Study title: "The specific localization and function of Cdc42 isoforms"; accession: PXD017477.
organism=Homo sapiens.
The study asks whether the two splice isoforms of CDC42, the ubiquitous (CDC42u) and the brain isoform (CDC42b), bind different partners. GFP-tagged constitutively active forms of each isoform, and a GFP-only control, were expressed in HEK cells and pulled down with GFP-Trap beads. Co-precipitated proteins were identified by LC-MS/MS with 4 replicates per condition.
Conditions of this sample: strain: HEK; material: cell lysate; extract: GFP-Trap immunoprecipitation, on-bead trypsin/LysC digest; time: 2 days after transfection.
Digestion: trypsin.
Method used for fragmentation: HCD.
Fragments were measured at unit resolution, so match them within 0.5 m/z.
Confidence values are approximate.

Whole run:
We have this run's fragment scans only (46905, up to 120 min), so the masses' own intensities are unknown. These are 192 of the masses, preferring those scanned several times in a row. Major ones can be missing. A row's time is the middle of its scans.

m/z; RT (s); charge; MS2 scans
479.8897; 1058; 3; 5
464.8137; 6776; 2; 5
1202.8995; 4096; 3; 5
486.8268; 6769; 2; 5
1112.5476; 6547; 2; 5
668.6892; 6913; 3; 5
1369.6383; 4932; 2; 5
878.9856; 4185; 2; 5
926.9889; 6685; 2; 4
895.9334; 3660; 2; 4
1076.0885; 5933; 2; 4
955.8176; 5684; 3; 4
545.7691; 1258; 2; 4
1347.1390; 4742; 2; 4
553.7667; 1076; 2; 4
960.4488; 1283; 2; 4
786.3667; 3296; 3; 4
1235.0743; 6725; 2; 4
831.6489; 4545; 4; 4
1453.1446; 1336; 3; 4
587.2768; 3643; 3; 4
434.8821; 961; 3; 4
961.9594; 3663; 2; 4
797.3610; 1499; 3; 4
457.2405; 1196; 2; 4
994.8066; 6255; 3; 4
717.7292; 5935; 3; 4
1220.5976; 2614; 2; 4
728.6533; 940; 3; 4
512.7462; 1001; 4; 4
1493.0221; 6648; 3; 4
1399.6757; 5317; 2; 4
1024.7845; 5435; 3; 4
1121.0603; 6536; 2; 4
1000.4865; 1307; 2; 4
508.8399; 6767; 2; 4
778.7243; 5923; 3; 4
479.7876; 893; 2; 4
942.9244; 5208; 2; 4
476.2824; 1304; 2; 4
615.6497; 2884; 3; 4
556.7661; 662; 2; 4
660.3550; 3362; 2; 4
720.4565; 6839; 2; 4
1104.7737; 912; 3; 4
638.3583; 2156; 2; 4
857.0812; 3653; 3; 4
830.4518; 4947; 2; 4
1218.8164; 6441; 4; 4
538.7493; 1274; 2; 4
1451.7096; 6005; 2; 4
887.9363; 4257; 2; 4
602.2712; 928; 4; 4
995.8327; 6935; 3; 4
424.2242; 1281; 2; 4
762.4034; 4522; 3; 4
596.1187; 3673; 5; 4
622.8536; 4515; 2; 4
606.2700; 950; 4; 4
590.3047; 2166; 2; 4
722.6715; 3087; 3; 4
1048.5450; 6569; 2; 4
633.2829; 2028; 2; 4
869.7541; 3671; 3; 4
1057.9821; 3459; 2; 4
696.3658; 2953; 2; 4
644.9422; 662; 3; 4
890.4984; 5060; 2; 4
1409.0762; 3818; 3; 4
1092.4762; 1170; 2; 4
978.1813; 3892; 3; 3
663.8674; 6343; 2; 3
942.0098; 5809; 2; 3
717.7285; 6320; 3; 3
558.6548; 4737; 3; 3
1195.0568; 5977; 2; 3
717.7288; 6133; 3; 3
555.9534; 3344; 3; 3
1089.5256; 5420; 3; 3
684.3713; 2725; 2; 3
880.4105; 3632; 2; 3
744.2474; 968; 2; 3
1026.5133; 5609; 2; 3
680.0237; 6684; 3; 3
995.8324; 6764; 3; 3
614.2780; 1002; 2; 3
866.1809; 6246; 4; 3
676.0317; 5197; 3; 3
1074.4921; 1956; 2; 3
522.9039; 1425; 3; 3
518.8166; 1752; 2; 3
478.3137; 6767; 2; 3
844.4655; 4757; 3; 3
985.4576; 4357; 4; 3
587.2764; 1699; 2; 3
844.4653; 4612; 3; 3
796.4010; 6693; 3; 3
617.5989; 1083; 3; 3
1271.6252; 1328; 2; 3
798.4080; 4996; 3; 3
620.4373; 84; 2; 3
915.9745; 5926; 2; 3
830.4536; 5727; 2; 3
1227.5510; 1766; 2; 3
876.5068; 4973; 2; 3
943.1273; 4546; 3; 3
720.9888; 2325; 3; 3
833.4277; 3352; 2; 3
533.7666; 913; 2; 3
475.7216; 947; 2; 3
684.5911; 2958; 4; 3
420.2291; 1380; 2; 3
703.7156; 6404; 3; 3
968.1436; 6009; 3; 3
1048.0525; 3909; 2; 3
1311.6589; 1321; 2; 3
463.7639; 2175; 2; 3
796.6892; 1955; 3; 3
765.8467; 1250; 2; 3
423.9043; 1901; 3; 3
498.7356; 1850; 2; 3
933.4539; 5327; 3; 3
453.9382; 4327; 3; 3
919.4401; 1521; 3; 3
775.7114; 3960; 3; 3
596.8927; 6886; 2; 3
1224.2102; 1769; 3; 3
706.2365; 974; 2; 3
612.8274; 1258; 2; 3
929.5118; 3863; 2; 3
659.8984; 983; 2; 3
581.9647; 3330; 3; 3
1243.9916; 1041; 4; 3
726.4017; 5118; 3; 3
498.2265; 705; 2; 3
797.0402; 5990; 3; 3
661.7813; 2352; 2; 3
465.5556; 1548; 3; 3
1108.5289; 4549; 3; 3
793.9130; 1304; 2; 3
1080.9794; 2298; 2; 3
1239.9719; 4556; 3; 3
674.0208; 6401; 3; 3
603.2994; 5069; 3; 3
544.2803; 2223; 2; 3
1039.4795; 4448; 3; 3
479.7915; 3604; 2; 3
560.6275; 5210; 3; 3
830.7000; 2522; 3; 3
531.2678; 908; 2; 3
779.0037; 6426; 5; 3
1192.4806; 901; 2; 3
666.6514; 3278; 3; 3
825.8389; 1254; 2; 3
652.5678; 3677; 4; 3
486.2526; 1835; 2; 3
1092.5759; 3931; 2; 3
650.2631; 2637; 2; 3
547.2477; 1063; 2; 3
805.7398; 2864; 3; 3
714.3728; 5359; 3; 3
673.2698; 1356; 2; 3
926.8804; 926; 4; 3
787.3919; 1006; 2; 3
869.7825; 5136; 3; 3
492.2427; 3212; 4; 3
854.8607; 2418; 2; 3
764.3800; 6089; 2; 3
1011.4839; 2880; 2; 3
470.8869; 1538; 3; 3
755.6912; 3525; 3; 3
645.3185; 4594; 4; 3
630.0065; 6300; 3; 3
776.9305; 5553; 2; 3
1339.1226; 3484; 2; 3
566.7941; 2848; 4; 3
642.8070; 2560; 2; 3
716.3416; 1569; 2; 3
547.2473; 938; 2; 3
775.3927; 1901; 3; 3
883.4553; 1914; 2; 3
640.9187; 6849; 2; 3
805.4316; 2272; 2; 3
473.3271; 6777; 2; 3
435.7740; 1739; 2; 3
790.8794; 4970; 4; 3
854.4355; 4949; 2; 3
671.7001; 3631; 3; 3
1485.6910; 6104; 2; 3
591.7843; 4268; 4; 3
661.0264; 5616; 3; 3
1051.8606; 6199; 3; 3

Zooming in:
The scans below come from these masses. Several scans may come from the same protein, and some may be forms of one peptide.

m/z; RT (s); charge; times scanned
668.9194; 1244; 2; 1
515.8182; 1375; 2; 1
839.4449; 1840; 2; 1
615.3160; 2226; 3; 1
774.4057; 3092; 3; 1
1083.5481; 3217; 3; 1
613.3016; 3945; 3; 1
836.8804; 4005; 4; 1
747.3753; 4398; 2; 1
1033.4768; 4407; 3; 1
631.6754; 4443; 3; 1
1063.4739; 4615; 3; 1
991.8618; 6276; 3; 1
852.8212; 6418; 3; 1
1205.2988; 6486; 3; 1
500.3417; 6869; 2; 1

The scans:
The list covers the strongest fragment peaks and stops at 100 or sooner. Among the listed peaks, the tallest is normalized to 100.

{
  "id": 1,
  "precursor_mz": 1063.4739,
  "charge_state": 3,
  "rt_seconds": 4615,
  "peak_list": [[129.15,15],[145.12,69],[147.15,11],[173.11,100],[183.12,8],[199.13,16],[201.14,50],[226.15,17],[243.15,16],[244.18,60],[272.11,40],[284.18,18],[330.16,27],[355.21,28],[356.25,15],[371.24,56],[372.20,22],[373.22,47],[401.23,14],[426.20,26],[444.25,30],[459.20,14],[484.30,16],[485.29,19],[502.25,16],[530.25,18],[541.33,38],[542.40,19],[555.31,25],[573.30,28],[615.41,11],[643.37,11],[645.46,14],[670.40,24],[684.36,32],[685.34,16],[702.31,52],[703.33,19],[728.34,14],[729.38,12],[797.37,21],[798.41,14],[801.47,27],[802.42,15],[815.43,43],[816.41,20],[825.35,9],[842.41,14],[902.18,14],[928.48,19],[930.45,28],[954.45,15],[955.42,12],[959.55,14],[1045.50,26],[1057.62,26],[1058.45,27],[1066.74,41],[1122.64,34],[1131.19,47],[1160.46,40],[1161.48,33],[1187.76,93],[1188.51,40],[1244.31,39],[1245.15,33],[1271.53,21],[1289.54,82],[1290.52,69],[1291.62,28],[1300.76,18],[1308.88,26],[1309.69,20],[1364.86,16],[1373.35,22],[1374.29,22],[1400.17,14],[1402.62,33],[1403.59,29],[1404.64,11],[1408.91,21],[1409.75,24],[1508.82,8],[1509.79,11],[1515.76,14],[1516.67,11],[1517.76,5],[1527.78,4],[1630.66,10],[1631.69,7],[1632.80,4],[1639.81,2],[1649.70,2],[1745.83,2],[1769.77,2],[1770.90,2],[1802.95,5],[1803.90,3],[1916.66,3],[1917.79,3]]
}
First choice: TAAEAEEILENTNGDDLIEDDEMEGISHK
Reliability: 99%
Ion assignments: 129.15 = y1-H2O; 145.12 = a2; 147.15 = y1; 173.11 = b2; 226.15 = b3-H2O; 244.18 = b3; 284.18 = y2; 355.21 = b4-H2O; 371.24 = y3; 373.22 = b4; 401.23 = y7^2; 426.20 = b5-H2O; 444.25 = b5; 484.30 = y4; 541.33 = y5; 555.31 = b6-H2O; 573.30 = b6; 645.46 = y11^2; 670.40 = y6; 684.36 = b7-H2O; 685.34 = b7-H2O 13C; 702.31 = b7; 703.33 = b7 13C; 797.37 = b8-H2O; 798.41 = b8-H2O 13C; 801.47 = y7; 802.42 = y7 13C; 815.43 = b8; 816.41 = b8 13C; 902.18 = y16^2; 928.48 = b9; 930.45 = y8; 1045.50 = y9; 1066.74 = y19^2; 1131.19 = y20^2; 1160.46 = y10; 1161.48 = y10 13C; 1187.76 = y21^2; 1244.31 = y22^2; 1271.53 = y11-H2O; 1289.54 = y11; 1290.52 = y11 13C; 1308.88 = y23^2; 1373.35 = y24^2; 1402.62 = y12; 1403.59 = y12 13C; 1408.91 = y25^2; 1409.75 = b26^2; 1508.82 = y27^2; 1515.76 = y13; 1516.67 = y13 13C; 1630.66 = y14; 1631.69 = y14 13C; 1745.83 = y15; 1769.77 = b17-NH3; 1770.90 = b17-NH3 13C; 1802.95 = y16; 1803.90 = y16 13C; 1916.66 = y17; 1917.79 = y17 13C

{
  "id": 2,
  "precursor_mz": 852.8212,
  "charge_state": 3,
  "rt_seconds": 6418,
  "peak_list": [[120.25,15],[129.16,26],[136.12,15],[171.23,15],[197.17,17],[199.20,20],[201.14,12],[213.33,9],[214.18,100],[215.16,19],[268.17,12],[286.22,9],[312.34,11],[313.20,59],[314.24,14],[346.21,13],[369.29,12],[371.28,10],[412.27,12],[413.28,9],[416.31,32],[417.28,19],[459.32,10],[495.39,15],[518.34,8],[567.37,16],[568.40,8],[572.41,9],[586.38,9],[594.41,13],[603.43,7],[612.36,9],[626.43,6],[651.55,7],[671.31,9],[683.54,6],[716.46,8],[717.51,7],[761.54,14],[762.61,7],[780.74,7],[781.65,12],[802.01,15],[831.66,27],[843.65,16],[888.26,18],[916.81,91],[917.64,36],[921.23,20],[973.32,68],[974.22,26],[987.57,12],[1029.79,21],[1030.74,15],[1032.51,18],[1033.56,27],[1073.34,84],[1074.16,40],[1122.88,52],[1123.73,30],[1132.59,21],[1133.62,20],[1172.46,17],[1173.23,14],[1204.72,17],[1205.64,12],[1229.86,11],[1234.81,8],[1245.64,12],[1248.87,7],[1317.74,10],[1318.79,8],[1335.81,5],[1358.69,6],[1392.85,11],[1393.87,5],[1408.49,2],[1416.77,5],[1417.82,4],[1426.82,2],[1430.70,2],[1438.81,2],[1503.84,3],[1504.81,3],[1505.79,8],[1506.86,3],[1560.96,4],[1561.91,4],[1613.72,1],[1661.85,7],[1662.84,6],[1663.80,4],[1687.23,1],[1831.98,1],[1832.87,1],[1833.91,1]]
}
First choice: VNVVSILGITGSVLAKEDGTLETLK
Reliability: 99%
Ion assignments: 129.16 = y1-H2O; 197.17 = b2-NH3; 214.18 = b2; 313.20 = b3; 412.27 = b4; 567.37 = y10^2; 594.41 = b6-H2O; 603.43 = y5; 612.36 = b6; 761.54 = y7; 762.61 = y7 13C; 831.66 = y16^2; 888.26 = y17^2; 916.81 = y18^2; 973.32 = y19^2; 987.57 = y9-H2O; 1029.79 = y20^2; 1073.34 = y21^2; 1122.88 = y22^2; 1172.46 = y23^2; 1204.72 = y11; 1317.74 = y12; 1318.79 = y12 13C; 1335.81 = b14-NH3; 1416.77 = y13; 1417.82 = y13 13C; 1503.84 = y14; 1504.81 = y14 13C; 1560.96 = y15; 1561.91 = y15 13C; 1661.85 = y16; 1662.84 = y16 13C; 1831.98 = y18; 1832.87 = y18 13C

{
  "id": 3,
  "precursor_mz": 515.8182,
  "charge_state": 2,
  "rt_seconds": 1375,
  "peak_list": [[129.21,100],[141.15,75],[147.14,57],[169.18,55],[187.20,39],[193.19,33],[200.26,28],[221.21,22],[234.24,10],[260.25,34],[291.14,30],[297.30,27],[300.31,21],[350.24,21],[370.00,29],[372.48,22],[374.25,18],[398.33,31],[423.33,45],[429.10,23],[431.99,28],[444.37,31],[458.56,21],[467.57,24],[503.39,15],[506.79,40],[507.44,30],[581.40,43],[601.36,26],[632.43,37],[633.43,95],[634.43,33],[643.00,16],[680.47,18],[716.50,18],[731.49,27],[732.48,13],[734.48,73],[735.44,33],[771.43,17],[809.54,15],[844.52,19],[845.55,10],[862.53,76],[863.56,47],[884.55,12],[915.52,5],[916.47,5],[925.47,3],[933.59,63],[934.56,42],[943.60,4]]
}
First choice: PAKTPIYLK
Reliability: 99%
Ion assignments: 129.21 = y1-H2O; 141.15 = a2; 147.14 = y1; 169.18 = b2; 260.25 = y2; 297.30 = b3; 398.33 = b4; 423.33 = y3; 431.99 = y7^2; 467.57 = y8^2; 506.79 = p-H2O^2; 633.43 = y5; 634.43 = y5 13C; 716.50 = y6-H2O; 734.48 = y6; 735.44 = y6 13C; 771.43 = b7; 844.52 = y7-H2O; 862.53 = y7; 863.56 = y7 13C; 884.55 = b8; 915.52 = y8-H2O; 933.59 = y8; 934.56 = y8 13C

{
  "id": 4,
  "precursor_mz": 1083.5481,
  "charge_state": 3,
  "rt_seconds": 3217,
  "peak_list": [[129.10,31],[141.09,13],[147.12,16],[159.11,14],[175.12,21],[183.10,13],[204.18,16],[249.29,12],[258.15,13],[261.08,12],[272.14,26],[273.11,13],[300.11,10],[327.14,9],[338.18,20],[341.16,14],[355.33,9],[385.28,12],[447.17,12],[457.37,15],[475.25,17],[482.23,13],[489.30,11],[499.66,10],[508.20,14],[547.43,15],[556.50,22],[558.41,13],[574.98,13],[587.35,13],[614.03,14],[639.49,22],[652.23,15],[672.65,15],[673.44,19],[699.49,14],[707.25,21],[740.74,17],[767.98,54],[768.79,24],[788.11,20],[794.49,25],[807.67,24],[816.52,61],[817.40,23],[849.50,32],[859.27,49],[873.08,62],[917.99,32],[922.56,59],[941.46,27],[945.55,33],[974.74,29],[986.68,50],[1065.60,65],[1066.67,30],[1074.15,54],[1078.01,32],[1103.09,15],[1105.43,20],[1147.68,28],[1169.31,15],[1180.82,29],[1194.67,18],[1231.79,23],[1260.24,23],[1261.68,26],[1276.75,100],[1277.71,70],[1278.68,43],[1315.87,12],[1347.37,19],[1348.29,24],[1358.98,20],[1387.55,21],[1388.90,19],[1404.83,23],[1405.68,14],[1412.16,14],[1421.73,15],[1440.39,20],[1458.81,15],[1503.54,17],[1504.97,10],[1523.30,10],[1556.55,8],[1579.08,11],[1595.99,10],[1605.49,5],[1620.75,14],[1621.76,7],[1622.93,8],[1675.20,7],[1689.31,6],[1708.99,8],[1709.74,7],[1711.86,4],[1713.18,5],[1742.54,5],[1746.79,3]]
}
First choice: SLHHTQNDHFQNDGIVQPN[Deamidated]PSVLIGNPIR
Reliability: 90%
Ion assignments: 175.12 = y1; 183.10 = b2-H2O; 338.18 = b3; 385.28 = y3; 475.25 = b4; 482.23 = y4-NH3; 556.50 = y5; 639.49 = y12^2; 673.44 = b11^2; 788.11 = b13^2; 816.52 = b14^2; 849.50 = y23^3; 873.08 = b15^2; 922.56 = b16^2; 986.68 = b17^2; 1065.60 = y10; 1066.67 = y10 13C; 1180.82 = y11; 1347.37 = b24^2; 1504.97 = y14; 1675.20 = y16

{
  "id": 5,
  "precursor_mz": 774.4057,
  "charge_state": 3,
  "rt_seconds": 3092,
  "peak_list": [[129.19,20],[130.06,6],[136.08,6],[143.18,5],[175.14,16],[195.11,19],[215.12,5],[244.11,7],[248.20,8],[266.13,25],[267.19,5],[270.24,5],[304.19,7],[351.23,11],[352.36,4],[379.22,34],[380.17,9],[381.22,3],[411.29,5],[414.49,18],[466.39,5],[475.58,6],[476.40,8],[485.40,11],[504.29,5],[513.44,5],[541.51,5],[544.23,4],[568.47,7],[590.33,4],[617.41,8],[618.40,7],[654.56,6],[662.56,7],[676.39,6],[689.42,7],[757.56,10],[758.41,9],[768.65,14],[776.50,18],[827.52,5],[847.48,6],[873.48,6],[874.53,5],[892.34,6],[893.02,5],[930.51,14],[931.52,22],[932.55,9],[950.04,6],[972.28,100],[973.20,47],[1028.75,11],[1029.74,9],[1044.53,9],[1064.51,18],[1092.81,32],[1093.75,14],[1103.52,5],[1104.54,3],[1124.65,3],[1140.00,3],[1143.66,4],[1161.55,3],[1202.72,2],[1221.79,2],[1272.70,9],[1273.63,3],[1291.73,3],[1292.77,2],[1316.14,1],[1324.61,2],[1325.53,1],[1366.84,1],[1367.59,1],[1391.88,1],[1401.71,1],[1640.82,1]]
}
First choice: HGAIPVTNLMAGDRVIVSGEER
Reliability: 90%
Ion assignments: 175.14 = y1; 195.11 = b2; 248.20 = b3-H2O; 266.13 = b3; 304.19 = y2; 351.23 = a4; 379.22 = b4; 380.17 = b4 13C; 476.40 = b5; 757.56 = y14-H2O^2; 768.65 = p-H2O^3; 972.28 = y18^2; 1028.75 = y19^2; 1044.53 = y9; 1064.51 = y20^2; 1092.81 = y21^2

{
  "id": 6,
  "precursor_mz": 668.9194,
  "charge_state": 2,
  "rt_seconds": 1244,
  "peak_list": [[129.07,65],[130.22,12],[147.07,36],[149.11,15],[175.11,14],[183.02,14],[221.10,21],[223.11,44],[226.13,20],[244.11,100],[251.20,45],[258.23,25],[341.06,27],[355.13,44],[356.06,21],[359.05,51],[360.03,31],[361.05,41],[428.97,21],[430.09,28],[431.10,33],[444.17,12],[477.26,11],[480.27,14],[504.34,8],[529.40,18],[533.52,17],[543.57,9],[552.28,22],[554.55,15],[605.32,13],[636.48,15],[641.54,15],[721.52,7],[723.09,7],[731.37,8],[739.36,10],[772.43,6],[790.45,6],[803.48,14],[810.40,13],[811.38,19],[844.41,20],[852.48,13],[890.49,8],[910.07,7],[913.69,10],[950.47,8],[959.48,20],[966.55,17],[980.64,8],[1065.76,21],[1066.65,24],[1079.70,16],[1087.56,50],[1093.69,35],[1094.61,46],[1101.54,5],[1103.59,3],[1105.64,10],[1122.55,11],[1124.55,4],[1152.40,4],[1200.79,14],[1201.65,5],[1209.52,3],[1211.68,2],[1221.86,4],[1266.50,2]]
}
First choice: TRPKPIITSVPK
Reliability: 90%
Ion assignments: 129.07 = y1-H2O; 147.07 = y1; 226.13 = y2-H2O; 244.11 = y2; 258.23 = b2; 355.13 = b3; 430.09 = y4; 552.28 = a5; 890.49 = b8-NH3; 966.55 = a9; 1079.70 = y10; 1093.69 = b10

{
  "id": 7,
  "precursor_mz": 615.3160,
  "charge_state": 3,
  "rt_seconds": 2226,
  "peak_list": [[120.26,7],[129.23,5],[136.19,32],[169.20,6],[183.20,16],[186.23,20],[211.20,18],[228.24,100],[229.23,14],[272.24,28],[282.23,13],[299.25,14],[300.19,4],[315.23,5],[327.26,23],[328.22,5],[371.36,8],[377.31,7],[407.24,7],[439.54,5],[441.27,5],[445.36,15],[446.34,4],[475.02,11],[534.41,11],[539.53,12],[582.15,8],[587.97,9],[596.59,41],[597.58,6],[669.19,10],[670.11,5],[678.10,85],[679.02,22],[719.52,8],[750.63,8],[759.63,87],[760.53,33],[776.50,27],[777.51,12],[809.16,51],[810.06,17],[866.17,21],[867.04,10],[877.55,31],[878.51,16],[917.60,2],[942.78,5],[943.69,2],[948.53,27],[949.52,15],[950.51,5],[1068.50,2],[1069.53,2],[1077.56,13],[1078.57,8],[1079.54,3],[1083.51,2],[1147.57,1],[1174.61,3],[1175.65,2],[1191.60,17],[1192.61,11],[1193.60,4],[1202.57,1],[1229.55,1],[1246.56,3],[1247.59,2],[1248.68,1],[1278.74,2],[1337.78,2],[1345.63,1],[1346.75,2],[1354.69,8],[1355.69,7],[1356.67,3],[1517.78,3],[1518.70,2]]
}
First choice: INVYYNEATGGKYVPR
Reliability: 99%
Ion assignments: 136.19 = immonium Y; 186.23 = y3^2; 211.20 = b2-NH3; 228.24 = b2; 272.24 = y2; 299.25 = a3; 327.26 = b3; 371.36 = y3; 439.54 = y8^2; 475.02 = y9^2; 534.41 = y4; 539.53 = y10^2; 596.59 = y11^2; 678.10 = y12^2; 719.52 = y6; 759.63 = y13^2; 776.50 = y7; 777.51 = y7 13C; 809.16 = y14^2; 866.17 = y15^2; 877.55 = y8; 878.51 = y8 13C; 948.53 = y9; 1068.50 = b9; 1069.53 = b9 13C; 1077.56 = y10; 1078.57 = y10 13C; 1174.61 = y11-NH3; 1175.65 = y11-NH3 13C; 1191.60 = y11; 1192.61 = y11 13C; 1354.69 = y12; 1355.69 = y12 13C; 1517.78 = y13; 1518.70 = y13 13C

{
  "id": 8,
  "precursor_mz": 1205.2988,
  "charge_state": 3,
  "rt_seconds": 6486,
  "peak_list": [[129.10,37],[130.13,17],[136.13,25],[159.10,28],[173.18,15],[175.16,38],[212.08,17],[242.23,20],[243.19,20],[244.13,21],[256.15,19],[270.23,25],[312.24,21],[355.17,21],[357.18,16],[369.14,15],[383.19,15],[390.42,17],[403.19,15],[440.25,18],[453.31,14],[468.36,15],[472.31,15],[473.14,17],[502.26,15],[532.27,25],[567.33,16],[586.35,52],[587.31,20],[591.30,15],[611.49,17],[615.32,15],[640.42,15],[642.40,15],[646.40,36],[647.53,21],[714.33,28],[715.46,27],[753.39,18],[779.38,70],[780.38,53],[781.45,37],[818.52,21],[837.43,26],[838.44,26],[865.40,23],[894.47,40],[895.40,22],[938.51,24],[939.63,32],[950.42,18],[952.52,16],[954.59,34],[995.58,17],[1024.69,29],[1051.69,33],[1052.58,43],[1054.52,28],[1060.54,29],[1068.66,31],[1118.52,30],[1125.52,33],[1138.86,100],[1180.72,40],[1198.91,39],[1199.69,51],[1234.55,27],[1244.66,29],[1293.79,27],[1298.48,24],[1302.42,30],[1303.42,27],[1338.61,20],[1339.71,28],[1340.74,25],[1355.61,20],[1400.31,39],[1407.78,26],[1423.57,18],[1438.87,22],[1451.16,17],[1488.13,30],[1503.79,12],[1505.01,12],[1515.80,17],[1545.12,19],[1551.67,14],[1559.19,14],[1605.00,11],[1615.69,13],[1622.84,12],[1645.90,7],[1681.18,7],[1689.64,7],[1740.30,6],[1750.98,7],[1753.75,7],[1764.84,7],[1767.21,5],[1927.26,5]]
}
First choice: AEPDVKKLEDQLQGGQLEEVILQAEHELNLAR isolated at M+1
Reliability: 40%
Not ruled out: AEPDVKKLEDQLQGGQLEEVILQ[Deamidated]AEHELNLAR 20%
Ion assignments (best match): 173.18 = a2; 175.16 = y1; 270.23 = a3; 586.35 = y5; 587.31 = y5 13C; 640.42 = b6; 715.46 = y6; 1052.58 = y9; 1054.52 = b19^2; 1060.54 = y19^2; 1125.52 = b10; 1180.72 = y10 or y21^2; 1198.91 = p-H2O^3; 1244.66 = y22^2; 1293.79 = y11; 1302.42 = y23^2; 1423.57 = y25^2

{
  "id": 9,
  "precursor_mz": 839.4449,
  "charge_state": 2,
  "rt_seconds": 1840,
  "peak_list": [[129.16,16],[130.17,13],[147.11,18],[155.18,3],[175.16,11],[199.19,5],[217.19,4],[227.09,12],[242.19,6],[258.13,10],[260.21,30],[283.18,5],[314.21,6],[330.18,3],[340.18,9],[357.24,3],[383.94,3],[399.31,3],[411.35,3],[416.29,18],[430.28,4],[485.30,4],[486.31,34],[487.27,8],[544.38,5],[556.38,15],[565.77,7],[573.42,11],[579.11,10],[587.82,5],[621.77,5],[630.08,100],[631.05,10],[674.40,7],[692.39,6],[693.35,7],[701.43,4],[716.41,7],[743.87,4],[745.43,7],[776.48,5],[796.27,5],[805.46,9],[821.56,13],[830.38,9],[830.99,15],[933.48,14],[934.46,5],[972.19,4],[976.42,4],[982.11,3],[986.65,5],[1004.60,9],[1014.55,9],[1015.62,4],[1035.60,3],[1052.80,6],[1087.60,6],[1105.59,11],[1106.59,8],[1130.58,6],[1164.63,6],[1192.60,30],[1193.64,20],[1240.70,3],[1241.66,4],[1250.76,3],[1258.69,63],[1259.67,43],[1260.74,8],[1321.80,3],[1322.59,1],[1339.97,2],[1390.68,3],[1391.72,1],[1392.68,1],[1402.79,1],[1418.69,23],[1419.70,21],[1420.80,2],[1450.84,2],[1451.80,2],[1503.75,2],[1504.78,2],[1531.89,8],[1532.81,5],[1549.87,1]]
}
First choice: AREAYTLQATSPEIK
Reliability: 99%
Ion assignments: 129.16 = y1-H2O; 147.11 = y1; 242.19 = y2-H2O; 260.21 = y2; 340.18 = b3-NH3; 357.24 = b3; 411.35 = b4-NH3; 486.31 = y4; 487.27 = y4 13C; 556.38 = y5-NH3; 573.42 = y5; 692.39 = b6; 745.43 = y7; 805.46 = b7; 830.38 = p-H2O^2; 933.48 = b8; 934.46 = b8 13C; 1004.60 = b9; 1105.59 = b10; 1106.59 = b10 13C; 1164.63 = a11; 1192.60 = b11; 1193.64 = b11 13C; 1250.76 = y11; 1321.80 = y12; 1390.68 = a13; 1418.69 = b13; 1419.70 = b13 13C; 1503.75 = a14; 1531.89 = b14; 1532.81 = b14 13C

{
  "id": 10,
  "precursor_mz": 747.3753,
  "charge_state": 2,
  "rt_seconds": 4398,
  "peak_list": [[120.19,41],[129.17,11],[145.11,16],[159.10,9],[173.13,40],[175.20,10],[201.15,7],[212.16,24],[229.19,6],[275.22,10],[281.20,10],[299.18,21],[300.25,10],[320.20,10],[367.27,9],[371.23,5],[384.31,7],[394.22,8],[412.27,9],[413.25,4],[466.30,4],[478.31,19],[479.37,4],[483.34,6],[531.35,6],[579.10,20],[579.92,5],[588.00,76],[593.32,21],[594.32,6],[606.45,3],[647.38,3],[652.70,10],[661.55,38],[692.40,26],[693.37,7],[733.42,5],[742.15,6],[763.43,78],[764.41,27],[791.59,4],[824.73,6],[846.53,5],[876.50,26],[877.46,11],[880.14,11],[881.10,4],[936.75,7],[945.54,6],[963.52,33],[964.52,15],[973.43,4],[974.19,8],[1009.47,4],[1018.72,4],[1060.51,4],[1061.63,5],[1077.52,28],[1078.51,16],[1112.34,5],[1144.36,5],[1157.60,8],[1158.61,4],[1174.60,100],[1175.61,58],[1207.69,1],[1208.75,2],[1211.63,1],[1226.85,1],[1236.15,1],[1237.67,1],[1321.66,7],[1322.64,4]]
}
First choice: TAFPNSIAVDLCSR
Reliability: 90%
Ion assignments: 120.19 = immonium F; 145.11 = a2; 173.13 = b2; 175.20 = y1; 320.20 = b3; 478.31 = y4; 479.37 = y4 13C; 531.35 = b5; 588.00 = y11^2; 593.32 = y5; 594.32 = y5 13C; 661.55 = y12^2; 692.40 = y6; 693.37 = y6 13C; 763.43 = y7; 764.41 = y7 13C; 876.50 = y8; 877.46 = y8 13C; 945.54 = y9-H2O; 963.52 = y9; 964.52 = y9 13C; 1060.51 = y10-NH3; 1077.52 = y10; 1078.51 = y10 13C; 1157.60 = y11-NH3; 1158.61 = y11-NH3 13C; 1174.60 = y11; 1175.61 = y11 13C; 1321.66 = y12; 1322.64 = y12 13C

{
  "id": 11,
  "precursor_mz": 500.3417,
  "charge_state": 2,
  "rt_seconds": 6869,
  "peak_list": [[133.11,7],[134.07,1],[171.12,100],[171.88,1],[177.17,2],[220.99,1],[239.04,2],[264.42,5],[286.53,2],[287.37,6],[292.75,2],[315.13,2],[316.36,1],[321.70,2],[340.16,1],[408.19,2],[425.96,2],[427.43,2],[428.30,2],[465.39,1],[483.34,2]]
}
First choice: no reliable match

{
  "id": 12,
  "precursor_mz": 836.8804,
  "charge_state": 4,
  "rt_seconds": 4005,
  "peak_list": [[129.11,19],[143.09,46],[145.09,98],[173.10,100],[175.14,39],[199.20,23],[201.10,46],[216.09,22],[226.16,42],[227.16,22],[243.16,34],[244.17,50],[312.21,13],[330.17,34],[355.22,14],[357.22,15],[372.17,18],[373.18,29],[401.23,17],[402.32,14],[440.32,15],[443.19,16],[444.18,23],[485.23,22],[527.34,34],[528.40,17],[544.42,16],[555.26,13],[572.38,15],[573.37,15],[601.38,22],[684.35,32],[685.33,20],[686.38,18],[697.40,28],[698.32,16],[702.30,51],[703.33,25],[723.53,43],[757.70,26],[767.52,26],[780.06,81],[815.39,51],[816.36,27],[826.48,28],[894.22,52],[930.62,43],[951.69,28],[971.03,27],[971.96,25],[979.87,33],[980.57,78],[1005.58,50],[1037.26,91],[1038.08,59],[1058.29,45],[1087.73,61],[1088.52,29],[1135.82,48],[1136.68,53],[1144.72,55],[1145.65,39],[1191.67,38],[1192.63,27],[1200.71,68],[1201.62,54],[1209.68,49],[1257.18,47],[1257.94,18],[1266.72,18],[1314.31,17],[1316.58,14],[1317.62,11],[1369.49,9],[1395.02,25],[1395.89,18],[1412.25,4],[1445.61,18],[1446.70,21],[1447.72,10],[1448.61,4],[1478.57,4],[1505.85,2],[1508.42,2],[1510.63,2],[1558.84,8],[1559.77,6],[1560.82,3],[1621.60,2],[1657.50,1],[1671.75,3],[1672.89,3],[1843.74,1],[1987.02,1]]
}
Relative to scan 1, the neutral mass is about 156.09 Da heavier. Shared peaks include scan 1's b2, b3, b4, b5, b6, b7 and b8. Shifted by that mass: scan 1's y2 to 440.32 (y3 here), y3 to 527.34 (y4 here), y5 to 697.40 (y6 here), y6 to 826.48 (y7 here), y10 to 1316.58 (y11 here).
First choice: TAAEAEEILENTNGDDLIEDDEMEGISHKR
Reliability: 99%
Ion assignments: 145.09 = a2; 173.10 = b2; 175.14 = y1; 216.09 = a3; 226.16 = b3-H2O; 244.17 = b3; 355.22 = b4-H2O; 373.18 = b4; 440.32 = y3; 444.18 = b5; 527.34 = y4; 555.26 = b6-H2O; 573.37 = b6; 601.38 = y10^2; 697.40 = y6; 698.32 = y6 13C; 702.30 = b7; 703.33 = b7 13C; 723.53 = y12^2; 780.06 = b15^2 or y13^2; 815.39 = b8; 816.36 = b8 13C; 826.48 = y7; 894.22 = y15^2 or b17^2; 951.69 = y16^2; 971.03 = y17-H2O^2; 979.87 = y17^2; 1037.26 = y18^2; 1058.29 = y28^3; 1087.73 = y19^2; 1144.72 = y20^2; 1316.58 = y11; 1317.62 = y11 13C; 1445.61 = y12; 1671.75 = y14; 1672.89 = y14 13C

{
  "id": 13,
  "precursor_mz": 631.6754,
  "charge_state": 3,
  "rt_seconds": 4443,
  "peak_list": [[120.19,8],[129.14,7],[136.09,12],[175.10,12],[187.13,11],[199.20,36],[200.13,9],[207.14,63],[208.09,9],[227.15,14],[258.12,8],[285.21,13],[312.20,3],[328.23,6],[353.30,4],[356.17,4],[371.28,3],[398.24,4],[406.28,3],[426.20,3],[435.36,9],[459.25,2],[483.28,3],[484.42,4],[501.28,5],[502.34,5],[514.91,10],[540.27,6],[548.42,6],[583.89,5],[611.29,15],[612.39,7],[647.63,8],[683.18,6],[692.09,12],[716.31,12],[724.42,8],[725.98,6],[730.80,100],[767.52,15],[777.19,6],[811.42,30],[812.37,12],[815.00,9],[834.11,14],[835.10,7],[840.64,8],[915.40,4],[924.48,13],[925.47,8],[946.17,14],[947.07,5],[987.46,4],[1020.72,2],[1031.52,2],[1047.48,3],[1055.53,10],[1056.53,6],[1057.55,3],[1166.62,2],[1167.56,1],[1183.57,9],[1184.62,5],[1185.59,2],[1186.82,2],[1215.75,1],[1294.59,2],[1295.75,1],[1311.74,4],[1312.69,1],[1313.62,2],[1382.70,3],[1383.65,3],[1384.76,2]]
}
First choice: LLNGLAQQMISLANNHR
Reliability: 99%
Ion assignments: 175.10 = y1; 199.20 = a2; 227.15 = b2; 312.20 = y2; 398.24 = b4; 406.28 = y7^2; 426.20 = y3; 483.28 = a5; 540.27 = y4; 611.29 = y5; 612.39 = y5 13C; 692.09 = y12^2; 724.42 = y6; 811.42 = y7; 812.37 = y7 13C; 834.11 = y15^2; 924.48 = y8; 925.47 = y8 13C; 1055.53 = y9; 1056.53 = y9 13C; 1183.57 = y10; 1184.62 = y10 13C; 1311.74 = y11; 1312.69 = y11 13C; 1382.70 = y12; 1383.65 = y12 13C

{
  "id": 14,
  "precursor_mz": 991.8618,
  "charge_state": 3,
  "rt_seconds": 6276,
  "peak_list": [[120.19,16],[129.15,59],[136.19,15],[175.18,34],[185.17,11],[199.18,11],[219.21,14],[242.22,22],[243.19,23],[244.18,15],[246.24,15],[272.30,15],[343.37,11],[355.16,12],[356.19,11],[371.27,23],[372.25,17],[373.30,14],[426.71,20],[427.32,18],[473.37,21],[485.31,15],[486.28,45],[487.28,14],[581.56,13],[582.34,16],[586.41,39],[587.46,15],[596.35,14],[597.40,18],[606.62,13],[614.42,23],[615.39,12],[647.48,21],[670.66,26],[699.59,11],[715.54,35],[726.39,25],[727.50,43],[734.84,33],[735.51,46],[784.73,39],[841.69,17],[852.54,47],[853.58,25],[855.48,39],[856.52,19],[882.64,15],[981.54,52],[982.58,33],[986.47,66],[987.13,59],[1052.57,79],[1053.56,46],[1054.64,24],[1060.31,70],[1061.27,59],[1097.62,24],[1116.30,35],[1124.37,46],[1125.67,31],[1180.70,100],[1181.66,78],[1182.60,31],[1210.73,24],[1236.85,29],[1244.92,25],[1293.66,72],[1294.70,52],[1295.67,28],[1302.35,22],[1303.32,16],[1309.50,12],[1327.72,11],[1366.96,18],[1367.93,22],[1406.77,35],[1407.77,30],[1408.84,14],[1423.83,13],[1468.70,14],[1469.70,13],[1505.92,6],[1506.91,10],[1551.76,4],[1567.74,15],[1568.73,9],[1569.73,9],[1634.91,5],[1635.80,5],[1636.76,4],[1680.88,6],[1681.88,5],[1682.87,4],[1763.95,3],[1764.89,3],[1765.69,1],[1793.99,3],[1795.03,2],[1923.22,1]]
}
First choice: KLEDQLQGGQLEEVILQAEHELNLAR
Reliability: 99%
Ion assignments: 175.18 = y1; 242.22 = b2; 246.24 = y2; 343.37 = a3; 371.27 = b3; 426.71 = y7^2; 473.37 = y4; 485.31 = b9^2; 486.28 = b4; 487.28 = b4 13C; 586.41 = y5; 587.46 = y5 13C; 596.35 = b5-H2O; 614.42 = b5; 615.39 = b5 13C; 647.48 = y11^2; 670.66 = b12^2; 715.54 = y6; 727.50 = b6; 734.84 = b13^2; 784.73 = b14^2; 852.54 = y7; 853.58 = y7 13C; 855.48 = b7; 856.52 = b7 13C; 882.64 = y15^2; 981.54 = y8; 982.58 = y8 13C; 1052.57 = y9; 1053.56 = y9 13C; 1060.31 = y19^2; 1097.62 = b10; 1124.37 = y20^2; 1180.70 = y10 or y21^2; 1210.73 = b11; 1244.92 = y22^2; 1293.66 = y11; 1294.70 = y11 13C; 1302.35 = y23^2; 1366.96 = y24^2; 1406.77 = y12; 1407.77 = y12 13C; 1468.70 = b13; 1469.70 = b13 13C; 1505.92 = y13; 1567.74 = b14; 1568.73 = b14 13C; 1634.91 = y14; 1635.80 = y14 13C; 1680.88 = b15; 1681.88 = b15 13C; 1763.95 = y15; 1764.89 = y15 13C; 1793.99 = b16; 1795.03 = b16 13C

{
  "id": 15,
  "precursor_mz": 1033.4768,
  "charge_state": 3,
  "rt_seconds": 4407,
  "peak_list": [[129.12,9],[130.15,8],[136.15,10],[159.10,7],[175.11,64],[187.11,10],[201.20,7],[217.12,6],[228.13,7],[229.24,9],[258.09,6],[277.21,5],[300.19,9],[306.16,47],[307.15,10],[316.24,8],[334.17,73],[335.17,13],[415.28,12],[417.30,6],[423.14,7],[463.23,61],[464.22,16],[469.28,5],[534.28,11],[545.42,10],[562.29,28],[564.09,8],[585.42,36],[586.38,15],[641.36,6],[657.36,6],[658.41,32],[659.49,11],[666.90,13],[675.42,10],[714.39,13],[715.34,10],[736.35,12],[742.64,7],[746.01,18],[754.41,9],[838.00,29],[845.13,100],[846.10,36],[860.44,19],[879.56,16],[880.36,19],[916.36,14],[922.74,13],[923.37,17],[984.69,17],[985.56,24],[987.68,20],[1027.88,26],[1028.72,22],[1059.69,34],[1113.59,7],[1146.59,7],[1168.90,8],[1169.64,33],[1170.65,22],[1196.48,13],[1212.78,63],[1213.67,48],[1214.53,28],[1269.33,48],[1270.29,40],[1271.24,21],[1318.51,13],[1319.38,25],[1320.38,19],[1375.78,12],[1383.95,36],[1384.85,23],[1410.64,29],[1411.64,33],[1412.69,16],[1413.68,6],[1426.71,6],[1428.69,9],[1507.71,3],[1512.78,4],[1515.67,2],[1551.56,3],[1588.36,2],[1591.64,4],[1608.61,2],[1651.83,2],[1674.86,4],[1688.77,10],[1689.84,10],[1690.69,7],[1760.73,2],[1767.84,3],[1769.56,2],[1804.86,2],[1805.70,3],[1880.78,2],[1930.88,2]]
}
First choice: FWEVISD[Dehydrated]EHGIDPTGTYHGDSDLQLER
Reliability: 45%
Not ruled out: FWEVISDE[Dehydrated]HGIDPTGTYHGDSDLQLER 25%; FWEVISDEHGID[Dehydrated]PTGTYHGDSDLQLER 15%
Ion assignments (best match): 136.15 = immonium Y; 159.10 = immonium W; 175.11 = y1; 306.16 = a2; 316.24 = b2-H2O; 334.17 = b2; 417.30 = y3; 463.23 = b3; 464.22 = b3 13C; 534.28 = a4; 545.42 = y4; 562.29 = b4; 585.42 = y10^2; 641.36 = y5-NH3; 657.36 = b5-H2O; 658.41 = y5; 659.49 = y5 13C; 666.90 = y11^2; 675.42 = b5; 746.01 = y13^2; 754.41 = b13^2; 845.13 = y15^2; 860.44 = y7; 879.56 = y24^3; 922.74 = y25^3; 984.69 = y26^3; 987.68 = y18^2; 1027.88 = p-H2O^3; 1168.90 = y21^2; 1169.64 = y10; 1170.65 = y10 13C; 1212.78 = y22^2; 1269.33 = y23^2; 1318.51 = y24^2; 1410.64 = b12; 1507.71 = b13; 1591.64 = y14; 1608.61 = b14; 1688.77 = y15; 1689.84 = y15 13C

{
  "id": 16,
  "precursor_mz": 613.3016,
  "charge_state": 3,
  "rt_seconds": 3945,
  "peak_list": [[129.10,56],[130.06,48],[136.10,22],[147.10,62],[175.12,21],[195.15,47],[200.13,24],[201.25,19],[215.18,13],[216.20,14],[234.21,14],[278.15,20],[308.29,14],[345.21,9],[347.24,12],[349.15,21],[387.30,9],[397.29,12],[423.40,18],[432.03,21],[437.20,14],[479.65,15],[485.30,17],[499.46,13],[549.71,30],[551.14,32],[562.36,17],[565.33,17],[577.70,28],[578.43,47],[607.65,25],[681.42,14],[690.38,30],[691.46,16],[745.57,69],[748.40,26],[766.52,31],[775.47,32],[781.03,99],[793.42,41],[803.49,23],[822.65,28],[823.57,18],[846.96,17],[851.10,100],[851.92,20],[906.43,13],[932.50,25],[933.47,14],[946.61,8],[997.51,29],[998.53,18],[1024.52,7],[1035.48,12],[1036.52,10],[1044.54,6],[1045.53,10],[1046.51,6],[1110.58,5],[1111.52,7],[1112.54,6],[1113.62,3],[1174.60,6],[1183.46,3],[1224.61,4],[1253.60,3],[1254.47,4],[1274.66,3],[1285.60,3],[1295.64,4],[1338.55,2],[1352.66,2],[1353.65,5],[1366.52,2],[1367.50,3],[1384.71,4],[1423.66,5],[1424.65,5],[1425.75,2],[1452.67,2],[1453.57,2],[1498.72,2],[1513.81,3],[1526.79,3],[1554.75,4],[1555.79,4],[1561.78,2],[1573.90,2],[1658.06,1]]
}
First choice: HGLEQYLSRFEEAMK
Reliability: 99%
Ion assignments: 129.10 = y1-H2O; 136.10 = immonium Y; 147.10 = y1; 175.12 = y3^2; 195.15 = b2; 278.15 = y2; 308.29 = b3; 349.15 = y3; 437.20 = b4; 499.46 = y8^2; 565.33 = b5; 745.57 = b12^2; 781.03 = b13^2; 822.65 = y13^2; 851.10 = y14^2; 997.51 = y8; 998.53 = y8 13C; 1110.58 = y9; 1384.71 = y11-NH3; 1513.81 = y12-NH3

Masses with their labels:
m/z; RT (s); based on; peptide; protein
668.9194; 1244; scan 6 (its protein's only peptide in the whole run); TRPKPIITSVPK; CHTF8 (rests on one peptide)
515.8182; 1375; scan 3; PAKTPIYLK; CDC42EP3
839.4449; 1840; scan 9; AREAYTLQATSPEIK; ARHGEF40
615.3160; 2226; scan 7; INVYYNEATGGKYVPR; TUBB4B
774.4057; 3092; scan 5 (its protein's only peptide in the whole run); HGAIPVTNLMAGDRVIVSGEER; DNA2 (rests on one peptide)
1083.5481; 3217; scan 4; SLHHTQNDHFQNDGIVQPN[Deamidated]PSVLIGNPIR; HELZ
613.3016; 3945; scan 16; HGLEQYLSRFEEAMK; CAMLG
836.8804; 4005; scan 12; TAAEAEEILENTNGDDLIEDDEMEGISHKR; HEATR3
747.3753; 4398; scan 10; TAFPNSIAVDLCSR; HEATR3
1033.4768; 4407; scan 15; FWEVISD[Dehydrated]EHGIDPTGTYHGDSDLQLER (site uncertain); TUBB4B (or a close relative)
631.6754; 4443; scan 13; LLNGLAQQMISLANNHR; RAD51C
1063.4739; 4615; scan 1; TAAEAEEILENTNGDDLIEDDEMEGISHK; HEATR3
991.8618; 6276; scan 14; KLEDQLQGGQLEEVILQAEHELNLAR; NDUFA5
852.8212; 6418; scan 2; VNVVSILGITGSVLAKEDGTLETLK; HEATR3
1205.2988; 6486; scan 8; AEPDVKKLEDQLQGGQLEEVILQAEHELNLAR isolated at M+1 (only a guess); NDUFA5, if the peptide is right
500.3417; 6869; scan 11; not assigned; -

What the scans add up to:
- Scans 1, 2, 10 and 12: 4 peptides of HEAT repeat-containing protein 3 (HEATR3, Q7Z4Q2). These scans cover residues 305-334, 435-448 and 557-581 of its 680 residues.
- Scans 7 and 15: 2 peptides of Tubulin beta-4B chain (TUBB4B, P68371). These scans cover residues 20-62 of its 445 residues. 1 of the peptides could also come from a close relative.